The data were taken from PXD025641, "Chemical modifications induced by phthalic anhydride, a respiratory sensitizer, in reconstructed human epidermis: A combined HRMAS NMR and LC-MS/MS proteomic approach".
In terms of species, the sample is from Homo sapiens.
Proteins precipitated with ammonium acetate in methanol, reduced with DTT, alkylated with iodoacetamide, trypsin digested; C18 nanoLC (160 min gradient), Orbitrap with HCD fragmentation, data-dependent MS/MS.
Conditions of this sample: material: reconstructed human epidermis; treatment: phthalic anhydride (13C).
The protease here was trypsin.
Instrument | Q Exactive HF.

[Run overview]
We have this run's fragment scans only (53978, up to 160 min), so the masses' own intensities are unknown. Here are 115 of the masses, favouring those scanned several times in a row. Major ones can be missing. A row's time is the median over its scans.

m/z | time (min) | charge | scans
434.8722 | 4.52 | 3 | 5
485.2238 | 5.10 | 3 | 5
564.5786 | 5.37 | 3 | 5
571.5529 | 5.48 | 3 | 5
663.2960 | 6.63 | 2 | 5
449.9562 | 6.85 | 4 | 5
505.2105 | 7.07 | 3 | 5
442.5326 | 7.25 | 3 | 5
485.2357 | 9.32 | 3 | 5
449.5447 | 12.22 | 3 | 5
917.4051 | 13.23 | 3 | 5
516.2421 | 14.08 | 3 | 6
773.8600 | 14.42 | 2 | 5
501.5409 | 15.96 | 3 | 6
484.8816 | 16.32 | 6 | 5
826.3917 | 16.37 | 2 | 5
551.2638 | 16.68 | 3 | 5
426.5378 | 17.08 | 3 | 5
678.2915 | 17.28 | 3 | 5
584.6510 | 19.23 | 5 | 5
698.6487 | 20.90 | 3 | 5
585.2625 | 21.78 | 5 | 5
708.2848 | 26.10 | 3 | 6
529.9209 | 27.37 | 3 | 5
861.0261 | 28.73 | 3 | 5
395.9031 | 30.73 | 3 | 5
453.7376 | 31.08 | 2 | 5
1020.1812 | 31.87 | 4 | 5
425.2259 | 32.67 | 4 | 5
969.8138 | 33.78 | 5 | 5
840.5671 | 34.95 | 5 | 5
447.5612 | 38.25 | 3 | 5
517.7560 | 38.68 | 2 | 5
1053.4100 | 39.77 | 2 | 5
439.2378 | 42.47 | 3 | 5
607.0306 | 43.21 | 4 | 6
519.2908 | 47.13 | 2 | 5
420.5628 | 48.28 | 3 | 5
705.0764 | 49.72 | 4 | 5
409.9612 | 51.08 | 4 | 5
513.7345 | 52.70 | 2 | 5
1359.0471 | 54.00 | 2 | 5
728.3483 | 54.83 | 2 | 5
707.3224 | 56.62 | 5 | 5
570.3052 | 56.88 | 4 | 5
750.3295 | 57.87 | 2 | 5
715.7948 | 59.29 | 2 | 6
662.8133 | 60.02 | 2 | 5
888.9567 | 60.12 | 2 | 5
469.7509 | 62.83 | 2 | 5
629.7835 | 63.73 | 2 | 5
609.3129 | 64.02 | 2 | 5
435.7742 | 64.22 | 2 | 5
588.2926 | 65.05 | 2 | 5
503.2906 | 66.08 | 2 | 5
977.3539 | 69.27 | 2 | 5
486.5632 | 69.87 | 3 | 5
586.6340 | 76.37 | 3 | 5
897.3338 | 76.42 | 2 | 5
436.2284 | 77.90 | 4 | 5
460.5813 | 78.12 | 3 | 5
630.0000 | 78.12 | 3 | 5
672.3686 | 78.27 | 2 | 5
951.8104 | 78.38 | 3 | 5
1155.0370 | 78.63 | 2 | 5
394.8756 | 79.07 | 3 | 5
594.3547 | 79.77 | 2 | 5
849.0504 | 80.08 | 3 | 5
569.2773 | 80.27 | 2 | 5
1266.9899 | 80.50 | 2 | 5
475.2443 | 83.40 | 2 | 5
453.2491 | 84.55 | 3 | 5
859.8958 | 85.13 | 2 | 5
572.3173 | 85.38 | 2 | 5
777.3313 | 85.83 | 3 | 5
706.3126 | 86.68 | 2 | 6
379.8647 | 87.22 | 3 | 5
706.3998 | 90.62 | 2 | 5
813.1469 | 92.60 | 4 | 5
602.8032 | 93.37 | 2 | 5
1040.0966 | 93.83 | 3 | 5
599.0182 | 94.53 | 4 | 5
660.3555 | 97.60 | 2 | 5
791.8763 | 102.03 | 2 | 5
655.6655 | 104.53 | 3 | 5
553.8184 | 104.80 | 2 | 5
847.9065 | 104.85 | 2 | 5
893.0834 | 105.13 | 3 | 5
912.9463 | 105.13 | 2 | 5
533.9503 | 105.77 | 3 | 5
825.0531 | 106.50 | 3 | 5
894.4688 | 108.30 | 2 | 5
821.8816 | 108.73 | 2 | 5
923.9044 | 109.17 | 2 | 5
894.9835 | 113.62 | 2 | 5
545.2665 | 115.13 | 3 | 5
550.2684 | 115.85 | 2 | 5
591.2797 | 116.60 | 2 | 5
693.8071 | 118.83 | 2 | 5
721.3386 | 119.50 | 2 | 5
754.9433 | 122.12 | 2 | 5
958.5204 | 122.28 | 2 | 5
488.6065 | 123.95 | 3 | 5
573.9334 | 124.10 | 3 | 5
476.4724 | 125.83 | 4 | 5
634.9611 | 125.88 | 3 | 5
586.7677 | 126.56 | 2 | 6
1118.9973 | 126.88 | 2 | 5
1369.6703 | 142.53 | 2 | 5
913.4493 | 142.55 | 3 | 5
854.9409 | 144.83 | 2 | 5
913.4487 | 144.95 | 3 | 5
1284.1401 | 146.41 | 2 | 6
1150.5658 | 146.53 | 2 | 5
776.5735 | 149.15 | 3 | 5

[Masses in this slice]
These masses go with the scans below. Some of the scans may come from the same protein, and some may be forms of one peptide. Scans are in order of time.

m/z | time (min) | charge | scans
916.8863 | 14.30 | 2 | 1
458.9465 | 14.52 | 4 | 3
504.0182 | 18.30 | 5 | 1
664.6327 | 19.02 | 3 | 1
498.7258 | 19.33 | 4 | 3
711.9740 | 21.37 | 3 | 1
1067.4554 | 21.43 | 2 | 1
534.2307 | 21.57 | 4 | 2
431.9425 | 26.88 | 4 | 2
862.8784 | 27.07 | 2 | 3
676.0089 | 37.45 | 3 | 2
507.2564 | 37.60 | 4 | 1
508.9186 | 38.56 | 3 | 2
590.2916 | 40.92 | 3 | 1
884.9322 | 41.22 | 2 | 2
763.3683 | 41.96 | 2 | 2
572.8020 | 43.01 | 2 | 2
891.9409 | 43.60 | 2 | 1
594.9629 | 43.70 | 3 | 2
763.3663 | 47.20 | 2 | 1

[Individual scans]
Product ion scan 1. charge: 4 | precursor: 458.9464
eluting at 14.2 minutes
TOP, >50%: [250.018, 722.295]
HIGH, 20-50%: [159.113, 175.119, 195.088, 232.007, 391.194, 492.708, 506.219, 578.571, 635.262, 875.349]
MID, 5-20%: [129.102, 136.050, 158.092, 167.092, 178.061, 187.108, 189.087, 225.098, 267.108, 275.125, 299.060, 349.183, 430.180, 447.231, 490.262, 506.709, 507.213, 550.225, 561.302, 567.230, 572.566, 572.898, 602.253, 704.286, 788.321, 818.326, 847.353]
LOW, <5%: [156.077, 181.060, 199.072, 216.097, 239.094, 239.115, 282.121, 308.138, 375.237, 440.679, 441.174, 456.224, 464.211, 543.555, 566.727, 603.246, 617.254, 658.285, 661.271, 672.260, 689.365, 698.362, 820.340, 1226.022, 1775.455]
Possible identities:
#1 VSQDRDSEGHSEDSER 0.99
Protein: Filaggrin (FLG, P20930)
Fragment ions: {"y1": 175.12, "y3": 391.19, "y4": 506.22, "y5": 635.26, "y6": 722.30, "y7 2+": 430.18, "y10 2+": 566.73, "y15 3+": 578.57, "b2": 187.11, "y1-NH3": 158.09, "y5-H2O": 617.25, "y6-H2O": 704.29, "a2": 159.11, "int GHS": 282.12, "y10 2+ iso1": 567.23}

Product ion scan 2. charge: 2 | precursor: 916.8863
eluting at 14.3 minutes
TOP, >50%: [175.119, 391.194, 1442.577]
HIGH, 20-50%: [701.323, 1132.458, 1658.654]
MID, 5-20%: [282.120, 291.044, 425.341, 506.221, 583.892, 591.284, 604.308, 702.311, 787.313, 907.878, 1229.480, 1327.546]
The same neutral mass as scan 1, in a different charge state and at about the same time. Shared peaks include that scan's y1, y3 and y4.
Possible identities:
#1 VSQDRDSEGHSEDSER 0.90
Protein: Filaggrin (FLG, P20930)
Fragment ions: {"y1": 175.12, "y3": 391.19, "y4": 506.22, "y10": 1132.46, "b6": 701.32, "b12": 1327.55, "b13": 1442.58, "b15": 1658.65, "precursor-H2O 2+": 907.88, "int GHS": 282.12}

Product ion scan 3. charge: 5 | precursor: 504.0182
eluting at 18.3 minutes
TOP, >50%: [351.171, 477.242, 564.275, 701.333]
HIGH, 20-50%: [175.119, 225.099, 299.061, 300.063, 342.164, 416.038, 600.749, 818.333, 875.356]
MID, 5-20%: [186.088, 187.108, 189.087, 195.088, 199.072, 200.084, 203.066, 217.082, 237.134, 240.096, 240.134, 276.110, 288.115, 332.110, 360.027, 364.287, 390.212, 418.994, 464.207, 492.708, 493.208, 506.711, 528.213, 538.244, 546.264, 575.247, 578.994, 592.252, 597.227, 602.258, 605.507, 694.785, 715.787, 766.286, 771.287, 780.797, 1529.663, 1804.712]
Possible identities:
#1 VSQ(deam)DRDSEGHSEDSERHSGSASR 0.45
#2 VSQDRDSEGHSEDSERHSGSASR via the M+1 peak 0.15
Protein: Filaggrin (FLG, P20930), if the peptide is right
Fragment ions (top candidate): {"y1": 175.12, "y5": 477.24, "y6": 564.28, "y7": 701.33, "y7 2+": 351.17, "b2": 187.11, "y6-H2O": 546.26, "y7-H2O 2+": 342.16, "int SQ(deam)D": 332.11}

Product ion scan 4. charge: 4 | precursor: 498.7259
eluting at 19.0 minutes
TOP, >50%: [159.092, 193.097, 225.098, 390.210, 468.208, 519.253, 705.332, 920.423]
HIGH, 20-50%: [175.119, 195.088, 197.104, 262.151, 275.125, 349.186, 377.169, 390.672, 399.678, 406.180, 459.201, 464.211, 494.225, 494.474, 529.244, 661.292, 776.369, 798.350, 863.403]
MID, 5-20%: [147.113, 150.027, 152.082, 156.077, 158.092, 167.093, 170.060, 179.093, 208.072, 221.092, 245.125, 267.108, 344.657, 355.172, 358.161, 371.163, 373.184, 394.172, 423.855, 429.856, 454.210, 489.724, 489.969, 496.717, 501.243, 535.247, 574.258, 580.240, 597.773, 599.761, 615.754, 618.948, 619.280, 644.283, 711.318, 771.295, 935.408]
Possible identities:
#1 HSGSASRN(deam)HHGSAWEQSR 0.55
#2 HSGSASR(cit)NHHGSAWEQSR 0.40
Protein: Filaggrin (FLG, P20930)
Fragment ions (top candidate): {"y1": 175.12, "y2": 262.15, "y3": 390.21, "y4": 519.25, "y5": 705.33, "y6": 776.37, "y7": 863.40, "y8": 920.42, "y9 2+": 529.24, "y10 2+": 597.77, "y17 3+": 618.95, "b2": 225.10, "b8": 798.35, "b8 2+": 399.68, "b9": 935.41, "b9 2+": 468.21, "b10 3+": 358.16, "b11 3+": 377.17, "b12 3+": 406.18, "b13 2+": 644.28, "b13 3+": 429.86, "y1-NH3": 158.09, "y2-NH3": 245.13, "y3-NH3": 373.18, "y4-H2O": 501.24, "y5-NH3 2+": 344.66, "b8-H2O 2+": 390.67, "b9-H2O 2+": 459.20, "b12-H2O 2+": 599.76, "a2": 197.10, "precursor-H2O 4+": 494.23, "precursor-NH3 4+": 494.47, "int HG-CO": 167.09, "int HG": 195.09, "int HH": 275.13, "imm. W": 159.09, "y17 3+ iso1": 619.28}

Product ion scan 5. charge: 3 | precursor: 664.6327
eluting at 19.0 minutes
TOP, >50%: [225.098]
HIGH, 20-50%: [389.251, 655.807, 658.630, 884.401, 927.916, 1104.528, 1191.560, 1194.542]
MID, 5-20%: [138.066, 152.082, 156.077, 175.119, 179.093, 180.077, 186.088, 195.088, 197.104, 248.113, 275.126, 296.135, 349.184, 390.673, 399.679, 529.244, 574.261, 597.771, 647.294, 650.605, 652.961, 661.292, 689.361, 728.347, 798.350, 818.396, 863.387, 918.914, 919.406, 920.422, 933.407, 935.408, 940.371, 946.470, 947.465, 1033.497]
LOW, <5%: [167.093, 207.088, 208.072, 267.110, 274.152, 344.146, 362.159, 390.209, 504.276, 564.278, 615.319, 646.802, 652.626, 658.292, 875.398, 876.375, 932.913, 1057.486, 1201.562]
Possible identities:
#1 HSGSASRN(deam)HHGSAWEQSR 0.45
#2 HSGSASR(cit)NHHGSAWEQSR 0.40
Protein: Filaggrin (FLG, P20930)
Fragment ions (top candidate): {"y1": 175.12, "y3": 390.21, "y8": 920.42, "y9": 1057.49, "y9 2+": 529.24, "y10": 1194.54, "y10 2+": 597.77, "y16 2+": 884.40, "y17 2+": 927.92, "b2": 225.10, "b8": 798.35, "b8 2+": 399.68, "b9": 935.41, "y16-H2O 2+": 875.40, "y17-H2O 2+": 918.91, "y17-NH3 2+": 919.41, "b2-H2O": 207.09, "b8-H2O 2+": 390.67, "a2": 197.10, "precursor-H2O 3+": 658.63, "int HG-CO": 167.09, "int HG": 195.09, "int HH": 275.13}

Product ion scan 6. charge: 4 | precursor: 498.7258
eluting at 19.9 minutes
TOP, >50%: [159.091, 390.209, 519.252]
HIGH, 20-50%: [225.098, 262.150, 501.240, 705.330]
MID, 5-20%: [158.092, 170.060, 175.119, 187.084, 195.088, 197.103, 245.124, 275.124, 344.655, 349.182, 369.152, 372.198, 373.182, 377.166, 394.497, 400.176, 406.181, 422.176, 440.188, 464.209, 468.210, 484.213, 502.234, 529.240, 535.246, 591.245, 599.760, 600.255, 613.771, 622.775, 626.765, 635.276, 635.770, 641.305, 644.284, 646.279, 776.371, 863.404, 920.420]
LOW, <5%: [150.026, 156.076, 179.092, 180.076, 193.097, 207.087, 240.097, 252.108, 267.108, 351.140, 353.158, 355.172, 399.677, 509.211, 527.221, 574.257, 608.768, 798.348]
Possible identities:
#1 HSGSASR(cit)NHHGSAWEQSR 0.85
#2 HSGSASRN(deam)HHGSAWEQSR 0.05
Protein: Filaggrin (FLG, P20930)
Fragment ions (top candidate): {"y1": 175.12, "y2": 262.15, "y3": 390.21, "y4": 519.25, "y5": 705.33, "y6": 776.37, "y7": 863.40, "y8": 920.42, "y9 2+": 529.24, "b2": 225.10, "b4": 369.15, "b5": 440.19, "b6": 527.22, "b8": 798.35, "b8 2+": 399.68, "b9 2+": 468.21, "b11 3+": 377.17, "b12 2+": 608.77, "b12 3+": 406.18, "b13 2+": 644.28, "y1-NH3": 158.09, "y2-NH3": 245.12, "y3-H2O": 372.20, "y3-NH3": 373.18, "y4-H2O": 501.24, "y5-NH3 2+": 344.66, "y11-NH3 2+": 646.28, "b2-H2O": 207.09, "b4-H2O": 351.14, "b5-H2O": 422.18, "b6-H2O": 509.21, "b12-H2O 2+": 599.76, "b12-NH3 2+": 600.26, "b13-H2O 2+": 635.28, "b13-NH3 2+": 635.77, "a2": 197.10, "int HG": 195.09, "int NH": 252.11, "int HH": 275.12, "int HGSA": 353.16, "imm. W": 159.09}

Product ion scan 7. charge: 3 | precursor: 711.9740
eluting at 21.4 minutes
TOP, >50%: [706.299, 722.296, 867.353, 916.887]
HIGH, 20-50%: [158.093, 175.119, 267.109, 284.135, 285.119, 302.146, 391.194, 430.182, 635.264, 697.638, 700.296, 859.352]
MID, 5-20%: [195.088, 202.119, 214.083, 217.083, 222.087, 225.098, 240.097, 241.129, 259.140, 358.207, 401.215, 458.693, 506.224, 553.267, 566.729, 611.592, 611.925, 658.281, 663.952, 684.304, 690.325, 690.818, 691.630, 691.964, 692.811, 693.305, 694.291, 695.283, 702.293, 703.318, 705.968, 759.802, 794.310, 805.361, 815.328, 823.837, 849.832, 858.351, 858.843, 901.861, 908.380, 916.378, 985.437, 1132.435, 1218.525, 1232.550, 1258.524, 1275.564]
Relative to scan 2, this peptide measures about 301.14 Da heavier. The peaks in common include scan 2's y1, y3 and y4.
Possible identities:
#1 GSR(cit)VSQDRDSEGHSEDSER 0.90
Protein: Filaggrin (FLG, P20930)
Fragment ions: {"y1": 175.12, "y3": 391.19, "y4": 506.22, "y5": 635.26, "y6": 722.30, "y7": 859.35, "y7 2+": 430.18, "y8": 916.38, "y8 2+": 458.69, "y10 2+": 566.73, "y12 2+": 702.29, "y13 2+": 759.80, "y14 2+": 823.84, "y15 2+": 867.35, "y16 2+": 916.89, "y16 3+": 611.59, "y17 3+": 663.95, "b3": 302.15, "b4": 401.22, "b12": 1275.56, "y1-NH3": 158.09, "y14-NH3 2+": 815.33, "y15-H2O 2+": 858.35, "y15-NH3 2+": 858.84, "y16-NH3 2+": 908.38, "b3-H2O": 284.14, "b3-NH3": 285.12, "b9-NH3": 985.44, "b12-NH3": 1258.52, "precursor-H2O 3+": 705.97, "precursor-NH3 3+": 706.30, "int GH": 195.09, "int SE": 217.08, "int HS": 225.10, "y16 3+ iso1": 611.93}

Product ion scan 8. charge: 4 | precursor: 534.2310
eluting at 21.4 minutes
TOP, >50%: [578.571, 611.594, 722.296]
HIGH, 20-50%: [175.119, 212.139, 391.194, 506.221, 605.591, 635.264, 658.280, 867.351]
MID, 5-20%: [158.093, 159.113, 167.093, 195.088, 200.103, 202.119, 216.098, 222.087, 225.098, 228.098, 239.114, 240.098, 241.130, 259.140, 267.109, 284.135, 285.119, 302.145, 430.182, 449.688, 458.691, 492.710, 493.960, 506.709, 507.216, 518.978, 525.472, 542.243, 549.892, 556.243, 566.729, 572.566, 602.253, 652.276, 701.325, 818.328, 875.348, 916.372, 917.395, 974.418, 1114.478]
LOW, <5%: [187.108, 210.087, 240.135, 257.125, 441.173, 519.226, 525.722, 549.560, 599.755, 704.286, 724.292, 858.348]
The same neutral mass as scan 7, at another charge and at about the same time. Recurring here: that scan's y5, y6, y7 2+, y8, y8 2+, y10 2+, y15 2+ and y16 3+.
Possible identities:
#1 GSR(cit)VSQDRDSEGHSEDSER 0.99
Protein: Filaggrin (FLG, P20930)
Fragment ions: {"y1": 175.12, "y3": 391.19, "y4": 506.22, "y5": 635.26, "y6": 722.30, "y7 2+": 430.18, "y8": 916.37, "y8 2+": 458.69, "y10 2+": 566.73, "y14 3+": 549.56, "y15 2+": 867.35, "y15 3+": 578.57, "y16 3+": 611.59, "b3": 302.15, "y1-NH3": 158.09, "y6-H2O": 704.29, "y8-H2O 2+": 449.69, "y15-H2O 2+": 858.35, "b3-H2O": 284.14, "b3-NH3": 285.12, "int VS-CO": 159.11, "int GH-CO": 167.09, "int VS": 187.11, "int GH": 195.09, "int SQ": 216.10, "int HS": 225.10, "y14 3+ iso1": 549.89}

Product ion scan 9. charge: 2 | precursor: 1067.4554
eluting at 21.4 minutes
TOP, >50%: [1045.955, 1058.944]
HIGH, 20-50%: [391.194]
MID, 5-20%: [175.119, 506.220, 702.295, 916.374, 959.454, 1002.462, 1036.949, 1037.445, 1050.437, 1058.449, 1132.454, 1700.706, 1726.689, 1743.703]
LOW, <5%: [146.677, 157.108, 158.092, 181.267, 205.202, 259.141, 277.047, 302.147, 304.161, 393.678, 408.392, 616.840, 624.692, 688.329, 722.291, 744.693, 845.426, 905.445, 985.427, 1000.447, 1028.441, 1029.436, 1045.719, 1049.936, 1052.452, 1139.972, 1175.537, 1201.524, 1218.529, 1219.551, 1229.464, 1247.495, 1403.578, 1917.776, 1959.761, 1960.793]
Same neutral mass as scan 8, in a different charge state and at about the same time. Recurring here: that scan's b3, y1, y3, y4, y6 and y8.
Possible identities:
#1 GSR(cit)VSQDRDSEGHSEDSER 0.80
Protein: Filaggrin (FLG, P20930), if the peptide is right
Fragment ions: {"y1": 175.12, "y2": 304.16, "y3": 391.19, "y4": 506.22, "y6": 722.29, "y8": 916.37, "y10": 1132.45, "y11": 1247.50, "y12": 1403.58, "y12 2+": 702.30, "b3": 302.15, "b9": 1002.46, "b11": 1218.53, "b16": 1743.70, "b18": 1959.76, "y1-H2O": 157.11, "y1-NH3": 158.09, "y11-H2O": 1229.46, "b9-NH3": 985.43, "b11-NH3": 1201.52, "b16-NH3": 1726.69, "precursor-H2O 2+": 1058.45, "precursor-NH3 2+": 1058.94}

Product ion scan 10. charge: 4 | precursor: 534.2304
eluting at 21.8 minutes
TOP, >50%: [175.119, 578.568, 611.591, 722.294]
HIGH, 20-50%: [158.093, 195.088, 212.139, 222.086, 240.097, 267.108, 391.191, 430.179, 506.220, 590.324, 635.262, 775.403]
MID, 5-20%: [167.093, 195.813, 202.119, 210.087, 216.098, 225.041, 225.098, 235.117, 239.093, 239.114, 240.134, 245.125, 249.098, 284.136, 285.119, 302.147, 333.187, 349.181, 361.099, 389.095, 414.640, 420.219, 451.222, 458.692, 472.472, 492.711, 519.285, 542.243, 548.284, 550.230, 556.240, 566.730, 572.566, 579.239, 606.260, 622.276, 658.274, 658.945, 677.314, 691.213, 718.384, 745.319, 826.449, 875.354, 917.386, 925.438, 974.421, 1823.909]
The same precursor as scan 8 and at about the same time. A modification may sit on another residue here, which would move the fragments between the two sites. Recurring here: that scan's y1, y3, y4, y5, y6, y7 2+, y8 2+ and y10 2+.
Possible identities:
#1 GSRVSQ(deam)DRDSEGHSEDSER 0.80
#2 GSRVSQDRDSEGHSEDSER via the M+1 peak 0.10
Protein: Filaggrin (FLG, P20930)
Fragment ions (top candidate): {"y1": 175.12, "y3": 391.19, "y4": 506.22, "y5": 635.26, "y6": 722.29, "y7 2+": 430.18, "y8 2+": 458.69, "y10 2+": 566.73, "y16 2+": 917.39, "y1-NH3": 158.09, "b3-NH3": 284.14}

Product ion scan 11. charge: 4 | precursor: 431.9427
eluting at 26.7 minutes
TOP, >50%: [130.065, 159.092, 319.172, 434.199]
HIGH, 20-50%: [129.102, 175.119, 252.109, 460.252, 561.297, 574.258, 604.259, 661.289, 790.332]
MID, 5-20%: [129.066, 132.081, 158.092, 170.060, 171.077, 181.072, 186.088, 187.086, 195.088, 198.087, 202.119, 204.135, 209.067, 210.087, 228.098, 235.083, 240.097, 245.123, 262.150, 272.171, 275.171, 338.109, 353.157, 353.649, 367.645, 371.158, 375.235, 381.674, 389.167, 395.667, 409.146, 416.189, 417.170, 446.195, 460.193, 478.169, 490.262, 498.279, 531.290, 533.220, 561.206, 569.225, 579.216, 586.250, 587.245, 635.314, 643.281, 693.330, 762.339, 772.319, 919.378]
Possible identities:
#1 NHHGSAWEQ(deam)SRDGSR 0.75
#2 NHHGSAWEQSRDGSR via the M+1 peak 0.10
Protein: Filaggrin (FLG, P20930)
Fragment ions (top candidate): {"y1": 175.12, "y2": 262.15, "y3": 319.17, "y4": 434.20, "b2": 252.11, "b3": 389.17, "b3 2+": 195.09, "b4": 446.20, "b5": 533.22, "b6": 604.26, "b7": 790.33, "b7 2+": 395.67, "b8": 919.38, "b8 2+": 460.19, "y1-NH3": 158.09, "y2-NH3": 245.12, "y4-H2O": 416.19, "y4-NH3": 417.17, "b2-NH3": 235.08, "b3-H2O": 371.16, "b6-H2O": 586.25, "b7-H2O": 772.32, "a7": 762.34, "int HGSA": 353.16, "imm. W": 159.09}

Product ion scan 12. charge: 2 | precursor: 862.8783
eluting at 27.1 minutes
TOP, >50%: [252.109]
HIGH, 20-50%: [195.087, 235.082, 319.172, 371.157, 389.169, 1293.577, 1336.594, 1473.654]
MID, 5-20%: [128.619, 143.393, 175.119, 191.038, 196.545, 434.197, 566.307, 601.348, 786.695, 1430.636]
Possible identities:
#1 NHHGSAWEQ(deam)SRDGSR 0.80
Protein: Filaggrin (FLG, P20930), if the peptide is right
Fragment ions: {"y1": 175.12, "y3": 319.17, "y4": 434.20, "y12": 1336.59, "y13": 1473.65, "b2": 252.11, "b3": 389.17, "b2-NH3": 235.08, "b3-H2O": 371.16, "int HG": 195.09}

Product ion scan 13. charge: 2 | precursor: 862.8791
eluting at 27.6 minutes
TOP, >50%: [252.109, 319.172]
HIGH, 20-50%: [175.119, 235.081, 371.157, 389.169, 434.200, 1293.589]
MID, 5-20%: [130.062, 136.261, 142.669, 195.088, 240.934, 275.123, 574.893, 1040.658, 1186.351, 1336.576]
Possible identities:
#1 NHHGSAWEQ(deam)SRDGSR 0.75
Protein: Filaggrin (FLG, P20930), if the peptide is right
Fragment ions: {"y1": 175.12, "y3": 319.17, "y4": 434.20, "y12": 1336.58, "b2": 252.11, "b3": 389.17, "b2-NH3": 235.08, "b3-H2O": 371.16, "int HG": 195.09, "int HH": 275.12}

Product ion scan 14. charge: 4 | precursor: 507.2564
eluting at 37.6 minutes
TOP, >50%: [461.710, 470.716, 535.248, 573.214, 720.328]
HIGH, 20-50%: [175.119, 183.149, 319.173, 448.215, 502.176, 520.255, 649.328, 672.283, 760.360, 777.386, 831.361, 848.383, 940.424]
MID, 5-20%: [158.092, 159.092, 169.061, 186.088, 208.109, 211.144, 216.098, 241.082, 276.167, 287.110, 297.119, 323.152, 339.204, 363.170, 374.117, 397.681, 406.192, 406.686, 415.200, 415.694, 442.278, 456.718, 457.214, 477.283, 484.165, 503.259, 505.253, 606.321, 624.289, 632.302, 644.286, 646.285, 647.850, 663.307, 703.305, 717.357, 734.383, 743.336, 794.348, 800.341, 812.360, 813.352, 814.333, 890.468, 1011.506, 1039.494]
Possible identities:
#1 SRHENTSQVPLQESR(cit)TR 0.90
Protein: Filaggrin (FLG, P20930)
Fragment ions: {"y1": 175.12, "y2": 276.17, "y5": 649.33, "y6": 777.39, "y7": 890.47, "b5": 624.29, "b6 2+": 363.17, "b7": 812.36, "b7 2+": 406.69, "b8": 940.42, "b8 2+": 470.72, "b9": 1039.49, "b9 2+": 520.26, "y1-NH3": 158.09, "y4-NH3": 503.26, "y5-NH3": 632.30, "y6-NH3": 760.36, "b7-H2O": 794.35, "b7-H2O 2+": 397.68, "b8-H2O 2+": 461.71, "int PLQ": 339.20}

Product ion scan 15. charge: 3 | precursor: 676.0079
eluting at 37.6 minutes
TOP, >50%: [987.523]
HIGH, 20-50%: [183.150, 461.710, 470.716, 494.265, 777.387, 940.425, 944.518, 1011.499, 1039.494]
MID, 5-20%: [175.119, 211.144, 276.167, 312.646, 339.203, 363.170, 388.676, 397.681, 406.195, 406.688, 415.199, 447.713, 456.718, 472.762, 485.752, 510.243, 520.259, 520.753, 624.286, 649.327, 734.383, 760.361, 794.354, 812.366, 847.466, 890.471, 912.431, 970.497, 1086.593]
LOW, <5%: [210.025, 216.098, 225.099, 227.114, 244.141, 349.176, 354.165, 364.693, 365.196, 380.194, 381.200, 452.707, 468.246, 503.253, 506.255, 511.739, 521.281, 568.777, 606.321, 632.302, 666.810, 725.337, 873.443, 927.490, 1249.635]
Same neutral mass as scan 14, at another charge and at about the same time. Shared peaks include scan 14's b8, b8 2+, b9, y1, y2, y5, y6 and y7.
Possible identities:
#1 SRHENTSQVPLQESR(cit)TR 0.90
Protein: Filaggrin (FLG, P20930)
Fragment ions: {"y1": 175.12, "y2": 276.17, "y5": 649.33, "y6": 777.39, "y7": 890.47, "y8": 987.52, "y8 2+": 494.27, "y9": 1086.59, "b2": 244.14, "b3": 381.20, "b4": 510.24, "b5": 624.29, "b5 2+": 312.65, "b6": 725.34, "b6 2+": 363.17, "b7": 812.37, "b7 2+": 406.69, "b8": 940.43, "b8 2+": 470.72, "b9": 1039.49, "b10 2+": 568.78, "b11": 1249.64, "y4-NH3": 503.25, "y5-NH3": 632.30, "y6-NH3": 760.36, "y6-H2O 2+": 380.19, "y7-NH3": 873.44, "y8-NH3": 970.50, "y8-NH3 2+": 485.75, "b2-NH3": 227.11, "b6-H2O 2+": 354.17, "b7-H2O": 794.35, "b7-H2O 2+": 397.68, "b8-H2O 2+": 461.71, "b9-NH3 2+": 511.74, "a8": 912.43, "a9": 1011.50, "int PL-CO": 183.15, "int PL": 211.14, "int NT": 216.10, "int PLQ": 339.20, "int PLQE": 468.25}

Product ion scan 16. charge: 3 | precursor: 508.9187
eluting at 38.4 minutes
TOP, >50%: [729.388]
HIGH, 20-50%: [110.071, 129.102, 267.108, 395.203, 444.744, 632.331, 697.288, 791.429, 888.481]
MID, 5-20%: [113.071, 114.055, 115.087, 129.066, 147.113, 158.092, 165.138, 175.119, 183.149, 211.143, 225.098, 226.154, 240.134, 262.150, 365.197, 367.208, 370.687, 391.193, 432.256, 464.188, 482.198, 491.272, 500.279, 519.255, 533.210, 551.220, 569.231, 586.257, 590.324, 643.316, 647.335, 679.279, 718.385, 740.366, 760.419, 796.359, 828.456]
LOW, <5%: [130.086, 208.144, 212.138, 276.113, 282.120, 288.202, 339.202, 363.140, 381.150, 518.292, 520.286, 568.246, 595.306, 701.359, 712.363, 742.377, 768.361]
Possible identities:
#1 HENTSQVPLQESR 0.99
Protein: Filaggrin (FLG, P20930)
Fragment ions: {"y1": 175.12, "y2": 262.15, "y3": 391.19, "y4": 519.26, "y5": 632.33, "y6": 729.39, "y6 2+": 365.20, "y7": 828.46, "b2": 267.11, "b3": 381.15, "b4": 482.20, "b5": 569.23, "b6": 697.29, "b7": 796.36, "y1-NH3": 158.09, "y6-NH3": 712.36, "b3-H2O": 363.14, "b4-H2O": 464.19, "b5-H2O": 551.22, "b5-H2O 2+": 276.11, "b6-H2O": 679.28, "a7": 768.36, "int PL-CO": 183.15, "int PL": 211.14, "int PLQ": 339.20, "imm. H": 110.07}

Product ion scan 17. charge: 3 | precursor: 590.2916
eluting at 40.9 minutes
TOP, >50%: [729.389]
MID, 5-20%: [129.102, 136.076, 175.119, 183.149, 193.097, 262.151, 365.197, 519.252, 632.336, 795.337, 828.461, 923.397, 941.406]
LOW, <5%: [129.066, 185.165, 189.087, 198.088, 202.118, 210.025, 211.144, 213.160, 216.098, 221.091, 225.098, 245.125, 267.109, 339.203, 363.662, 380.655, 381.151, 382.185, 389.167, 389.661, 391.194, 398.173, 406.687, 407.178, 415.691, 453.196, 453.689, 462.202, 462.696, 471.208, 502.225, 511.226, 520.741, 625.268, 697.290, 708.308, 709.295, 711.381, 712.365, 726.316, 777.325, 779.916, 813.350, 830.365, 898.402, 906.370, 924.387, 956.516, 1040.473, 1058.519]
Compared with scan 16, this peptide measures about 244.12 Da heavier. Recurring here: that scan's y1, y2, y3, y4, y5, y6, y6 2+ and y7. Moved by the same mass: scan 16's b2 to 511.23 (b4 here), b3 to 625.27 (b5 here), b4 to 726.32 (b6 here), b5 to 813.35 (b7 here), b6 to 941.41 (b8 here).
Possible identities:
#1 SR(cit)HENTSQVPLQESR 0.90
Protein: Filaggrin (FLG, P20930)
Fragment ions: {"y1": 175.12, "y2": 262.15, "y3": 391.19, "y4": 519.25, "y5": 632.34, "y6": 729.39, "y6 2+": 365.20, "y7": 828.46, "y8": 956.52, "b2": 245.13, "b3": 382.19, "b4": 511.23, "b5": 625.27, "b6": 726.32, "b6 2+": 363.66, "b7": 813.35, "b7 2+": 407.18, "b8": 941.41, "b8 2+": 471.21, "b9": 1040.47, "b9 2+": 520.74, "y4-NH3": 502.23, "y6-H2O": 711.38, "y6-NH3": 712.37, "b6-H2O": 708.31, "b6-NH3": 709.30, "b7-H2O": 795.34, "b7-H2O 2+": 398.17, "b8-H2O": 923.40, "b8-NH3": 924.39, "b8-H2O 2+": 462.20, "b8-NH3 2+": 462.70, "int PL-CO": 183.15, "int TS": 189.09, "int NT-H2O": 198.09, "int PL": 211.14, "int NT": 216.10, "int HE": 267.11, "int PLQ": 339.20, "int HEN": 381.15}

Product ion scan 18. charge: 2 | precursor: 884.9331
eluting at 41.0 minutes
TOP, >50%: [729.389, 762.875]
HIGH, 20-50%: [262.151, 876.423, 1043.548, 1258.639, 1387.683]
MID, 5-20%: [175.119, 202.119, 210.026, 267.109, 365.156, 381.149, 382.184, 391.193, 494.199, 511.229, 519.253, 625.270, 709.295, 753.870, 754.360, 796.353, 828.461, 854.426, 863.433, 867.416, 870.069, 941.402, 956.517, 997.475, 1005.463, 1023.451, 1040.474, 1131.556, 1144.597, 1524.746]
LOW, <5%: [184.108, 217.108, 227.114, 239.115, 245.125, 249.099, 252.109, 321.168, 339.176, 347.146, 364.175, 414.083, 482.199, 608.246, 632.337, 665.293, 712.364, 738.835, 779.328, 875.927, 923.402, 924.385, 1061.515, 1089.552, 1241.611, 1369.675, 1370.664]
The same neutral mass as scan 17, in a different charge state and at about the same time. Recurring here: scan 17's y1, y2, y3, y4, y5, y6, y7 and y8.
Possible identities:
#1 SR(cit)HENTSQVPLQESR 0.90
Protein: Filaggrin (FLG, P20930)
Fragment ions: {"y1": 175.12, "y2": 262.15, "y3": 391.19, "y4": 519.25, "y5": 632.34, "y6": 729.39, "y7": 828.46, "y8": 956.52, "y9": 1043.55, "y10": 1144.60, "y11": 1258.64, "y12": 1387.68, "y13": 1524.75, "y13 2+": 762.88, "b2": 245.13, "b3": 382.18, "b4": 511.23, "b5": 625.27, "b8": 941.40, "b9": 1040.47, "b13 2+": 754.36, "y6-NH3": 712.36, "y11-NH3": 1241.61, "y12-H2O": 1369.68, "y12-NH3": 1370.66, "y13-H2O 2+": 753.87, "b2-H2O": 227.11, "b3-H2O": 364.18, "b3-NH3": 365.16, "b4-NH3": 494.20, "b5-NH3": 608.25, "b6-NH3": 709.30, "b8-H2O": 923.40, "b8-NH3": 924.39, "b9-NH3": 1023.45, "precursor-H2O 2+": 875.93, "precursor-NH3 2+": 876.42, "int HE-CO": 239.12, "int HE-H2O": 249.10, "int HE": 267.11, "int HENT": 482.20}

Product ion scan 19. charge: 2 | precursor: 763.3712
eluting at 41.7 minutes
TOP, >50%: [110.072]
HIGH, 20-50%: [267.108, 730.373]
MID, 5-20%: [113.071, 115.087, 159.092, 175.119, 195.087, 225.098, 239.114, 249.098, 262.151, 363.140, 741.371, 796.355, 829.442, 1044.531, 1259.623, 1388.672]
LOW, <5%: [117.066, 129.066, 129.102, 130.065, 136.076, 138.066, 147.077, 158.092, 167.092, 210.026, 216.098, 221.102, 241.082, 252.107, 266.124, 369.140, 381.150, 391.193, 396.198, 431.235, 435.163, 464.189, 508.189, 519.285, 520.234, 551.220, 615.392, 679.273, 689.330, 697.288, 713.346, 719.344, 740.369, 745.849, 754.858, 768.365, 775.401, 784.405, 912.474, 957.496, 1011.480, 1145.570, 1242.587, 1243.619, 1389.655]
Relative to scan 16, this peptide measures about 0.99 Da heavier. The peaks in common include scan 16's b2, b3, b6, b7, y1, y2 and y3. Shifted by that mass: that scan's y6 to 730.37, y7 to 829.44.
Possible identities:
#1 HENTSQVPLQ(deam)ESR 0.90
Protein: Filaggrin (FLG, P20930)
Fragment ions: {"y1": 175.12, "y2": 262.15, "y3": 391.19, "y4": 520.23, "y6": 730.37, "y7": 829.44, "y8": 957.50, "y9": 1044.53, "y10": 1145.57, "y11": 1259.62, "y12": 1388.67, "b2": 267.11, "b3": 381.15, "b6": 697.29, "b7": 796.36, "y1-NH3": 158.09, "y6-NH3": 713.35, "y11-NH3": 1242.59, "b2-H2O": 249.10, "b3-H2O": 363.14, "b4-H2O": 464.19, "b5-H2O": 551.22, "b6-H2O": 679.27, "a2": 239.11, "a7": 768.37, "precursor-NH3 2+": 754.86, "int NT": 216.10, "imm. H": 110.07}

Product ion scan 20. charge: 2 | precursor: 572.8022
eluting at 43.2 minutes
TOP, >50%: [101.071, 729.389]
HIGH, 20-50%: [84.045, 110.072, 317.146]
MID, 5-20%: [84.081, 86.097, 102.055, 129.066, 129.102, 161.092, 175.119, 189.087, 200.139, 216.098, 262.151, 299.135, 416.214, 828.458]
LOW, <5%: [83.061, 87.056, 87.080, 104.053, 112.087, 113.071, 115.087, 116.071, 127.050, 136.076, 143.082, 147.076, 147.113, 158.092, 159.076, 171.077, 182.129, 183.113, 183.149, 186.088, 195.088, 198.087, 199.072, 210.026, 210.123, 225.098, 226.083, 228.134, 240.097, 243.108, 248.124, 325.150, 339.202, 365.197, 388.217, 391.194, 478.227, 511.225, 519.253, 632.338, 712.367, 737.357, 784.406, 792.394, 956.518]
Compared with scan 16, the neutral mass is about 380.14 Da lighter. Recurring here: scan 16's y1, y2, y3, y4, y5, y6, y6 2+ and y7. Shifted by that mass: that scan's b5 to 189.09 (b2 here), b6 to 317.15 (b3 here), b7 to 416.21 (b4 here).
Possible identities:
#1 TSQVPLQESR 0.99
Protein: Filaggrin (FLG, P20930)
Fragment ions: {"y1": 175.12, "y2": 262.15, "y3": 391.19, "y4": 519.25, "y5": 632.34, "y6": 729.39, "y6 2+": 365.20, "y7": 828.46, "y8": 956.52, "b2": 189.09, "b3": 317.15, "b4": 416.21, "y1-NH3": 158.09, "y6-NH3": 712.37, "b2-H2O": 171.08, "b3-H2O": 299.14, "a2": 161.09, "a4": 388.22, "int SQ-H2O": 198.09, "int QV-CO": 200.14, "int SQ": 216.10, "int QV": 228.13, "int PLQ": 339.20, "imm. E-H2O": 84.05, "imm. L/I": 86.10, "imm. Q": 101.07, "imm. E": 102.06, "imm. R-NH3": 112.09}

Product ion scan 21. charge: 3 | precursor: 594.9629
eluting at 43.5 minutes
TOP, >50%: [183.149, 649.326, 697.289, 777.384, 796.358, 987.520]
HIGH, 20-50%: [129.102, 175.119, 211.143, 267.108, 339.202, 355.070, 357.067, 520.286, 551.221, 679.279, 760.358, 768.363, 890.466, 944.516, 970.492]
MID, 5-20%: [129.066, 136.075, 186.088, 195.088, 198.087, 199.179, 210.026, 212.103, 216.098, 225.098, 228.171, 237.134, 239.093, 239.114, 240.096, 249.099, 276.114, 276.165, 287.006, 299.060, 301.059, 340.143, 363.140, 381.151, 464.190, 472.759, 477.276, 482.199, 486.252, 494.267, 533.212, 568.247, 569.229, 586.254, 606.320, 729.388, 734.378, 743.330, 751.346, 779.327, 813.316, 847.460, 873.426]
Relative to scan 14, this peptide measures about 243.13 Da lighter. Shared peaks include that scan's y1, y2, y5, y6 and y7. Shifted by that mass: scan 14's b5 to 381.15 (b3 here), b7 to 569.23 (b5 here), b8 to 697.29 (b6 here), b9 to 796.36 (b7 here).
Possible identities:
#1 HENTSQVPLQESR(cit)TR 0.90
Protein: Filaggrin (FLG, P20930)
Fragment ions: {"y1": 175.12, "y2": 276.17, "y4": 520.29, "y5": 649.33, "y6": 777.38, "y7": 890.47, "y8": 987.52, "y8 2+": 494.27, "b2": 267.11, "b3": 381.15, "b4": 482.20, "b5": 569.23, "b6": 697.29, "b7": 796.36, "y6-NH3": 760.36, "y8-NH3": 970.49, "b2-H2O": 249.10, "b3-H2O": 363.14, "b4-H2O": 464.19, "b5-H2O": 551.22, "b5-H2O 2+": 276.11, "b6-H2O": 679.28, "b6-H2O 2+": 340.14, "b7-NH3": 779.33, "a2": 239.11, "a7": 768.36, "int PL-CO": 183.15, "int NT-H2O": 198.09, "int PL": 211.14, "int NT": 216.10, "int PLQ": 339.20}

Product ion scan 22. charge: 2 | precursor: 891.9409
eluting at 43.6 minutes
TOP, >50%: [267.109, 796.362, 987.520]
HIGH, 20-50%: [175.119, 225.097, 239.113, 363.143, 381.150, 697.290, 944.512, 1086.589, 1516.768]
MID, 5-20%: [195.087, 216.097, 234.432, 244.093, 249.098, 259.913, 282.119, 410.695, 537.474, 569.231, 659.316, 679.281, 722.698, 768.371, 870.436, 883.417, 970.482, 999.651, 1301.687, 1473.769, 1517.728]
Same neutral mass as scan 21, in a different charge state and at about the same time. Shared peaks include that scan's b2, b3, b5, b6, b7, y1 and y8.
Possible identities:
#1 HENTSQVPLQESR(cit)TR 0.98
Protein: Filaggrin (FLG, P20930)
Fragment ions: {"y1": 175.12, "y8": 987.52, "y9": 1086.59, "y11": 1301.69, "y13": 1516.77, "b2": 267.11, "b3": 381.15, "b5": 569.23, "b6": 697.29, "b7": 796.36, "b2-H2O": 249.10, "b3-H2O": 363.14, "b6-H2O": 679.28, "a2": 239.11, "int NT": 216.10, "int EN": 244.09}

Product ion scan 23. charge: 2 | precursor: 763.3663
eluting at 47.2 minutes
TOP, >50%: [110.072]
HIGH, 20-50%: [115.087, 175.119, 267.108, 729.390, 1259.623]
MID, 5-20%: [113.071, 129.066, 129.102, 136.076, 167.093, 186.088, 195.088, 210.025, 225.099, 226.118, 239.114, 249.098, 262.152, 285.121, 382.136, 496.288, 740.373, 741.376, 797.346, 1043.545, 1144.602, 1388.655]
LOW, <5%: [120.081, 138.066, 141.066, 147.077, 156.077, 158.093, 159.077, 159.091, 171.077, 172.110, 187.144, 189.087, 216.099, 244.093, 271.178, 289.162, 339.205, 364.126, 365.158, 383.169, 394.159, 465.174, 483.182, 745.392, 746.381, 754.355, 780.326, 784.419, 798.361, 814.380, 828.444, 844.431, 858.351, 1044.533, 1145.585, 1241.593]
Same precursor as scan 19, but 5 min later. A modification may sit on another residue here, which would move the fragments between the two sites. The peaks in common include scan 19's b2, y1, y2, y11 and y12.
Possible identities:
#1 HEN(deam)TSQVPLQESR 0.99
Protein: Filaggrin (FLG, P20930)
Fragment ions: {"y1": 175.12, "y2": 262.15, "y6": 729.39, "y9": 1043.55, "y10": 1144.60, "y11": 1259.62, "y12": 1388.66, "b2": 267.11, "b3": 382.14, "b4": 483.18, "b7": 797.35, "y1-NH3": 158.09, "y11-H2O": 1241.59, "b2-H2O": 249.10, "b3-H2O": 364.13, "b4-H2O": 465.17, "b7-NH3": 780.33, "a2": 239.11, "precursor-H2O 2+": 754.36, "int TS-H2O": 171.08, "int TS": 189.09, "int SQ": 216.10, "int PLQ": 339.21, "imm. H": 110.07}

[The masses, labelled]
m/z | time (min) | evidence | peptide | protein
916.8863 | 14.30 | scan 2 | VSQDRDSEGHSEDSER | FLG
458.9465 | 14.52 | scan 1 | VSQDRDSEGHSEDSER | FLG
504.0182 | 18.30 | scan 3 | VSQ(deam)DRDSEGHSEDSERHSGSASR (only a guess) | FLG, if the peptide is right
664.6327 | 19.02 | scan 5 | HSGSASRN(deam)HHGSAWEQSR (site uncertain) | FLG
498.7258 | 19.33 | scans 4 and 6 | HSGSASR(cit)NHHGSAWEQSR (site uncertain) | FLG
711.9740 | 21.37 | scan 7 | GSR(cit)VSQDRDSEGHSEDSER | FLG
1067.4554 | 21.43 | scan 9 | GSR(cit)VSQDRDSEGHSEDSER (uncertain) | FLG, if the peptide is right
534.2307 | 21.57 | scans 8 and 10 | GSR(cit)VSQDRDSEGHSEDSER | FLG
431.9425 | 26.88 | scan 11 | NHHGSAWEQ(deam)SRDGSR (uncertain) | FLG
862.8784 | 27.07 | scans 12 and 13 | NHHGSAWEQ(deam)SRDGSR (uncertain) | FLG, if the peptide is right
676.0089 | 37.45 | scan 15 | SRHENTSQVPLQESR(cit)TR | FLG
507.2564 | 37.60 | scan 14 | SRHENTSQVPLQESR(cit)TR | FLG
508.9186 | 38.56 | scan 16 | HENTSQVPLQESR | FLG
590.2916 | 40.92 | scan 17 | SR(cit)HENTSQVPLQESR | FLG
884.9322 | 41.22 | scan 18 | SR(cit)HENTSQVPLQESR | FLG
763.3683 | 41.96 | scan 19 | HENTSQVPLQ(deam)ESR | FLG
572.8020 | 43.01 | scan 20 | TSQVPLQESR | FLG
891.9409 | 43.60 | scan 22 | HENTSQVPLQESR(cit)TR | FLG
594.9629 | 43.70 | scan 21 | HENTSQVPLQESR(cit)TR | FLG
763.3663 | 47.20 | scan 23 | HEN(deam)TSQVPLQESR | FLG

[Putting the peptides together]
- Scans 1, 2, 4, 5, 6, 7, 8, 10, 11, 14, 15, 16, 17, 18, 19, 20, 21, 22 and 23: 9 peptides of Filaggrin (FLG, P20930). These scans cover residues 274-290 and 294-334 of its 4061 residues. Scans 3, 9, 12 and 13 may belong here too.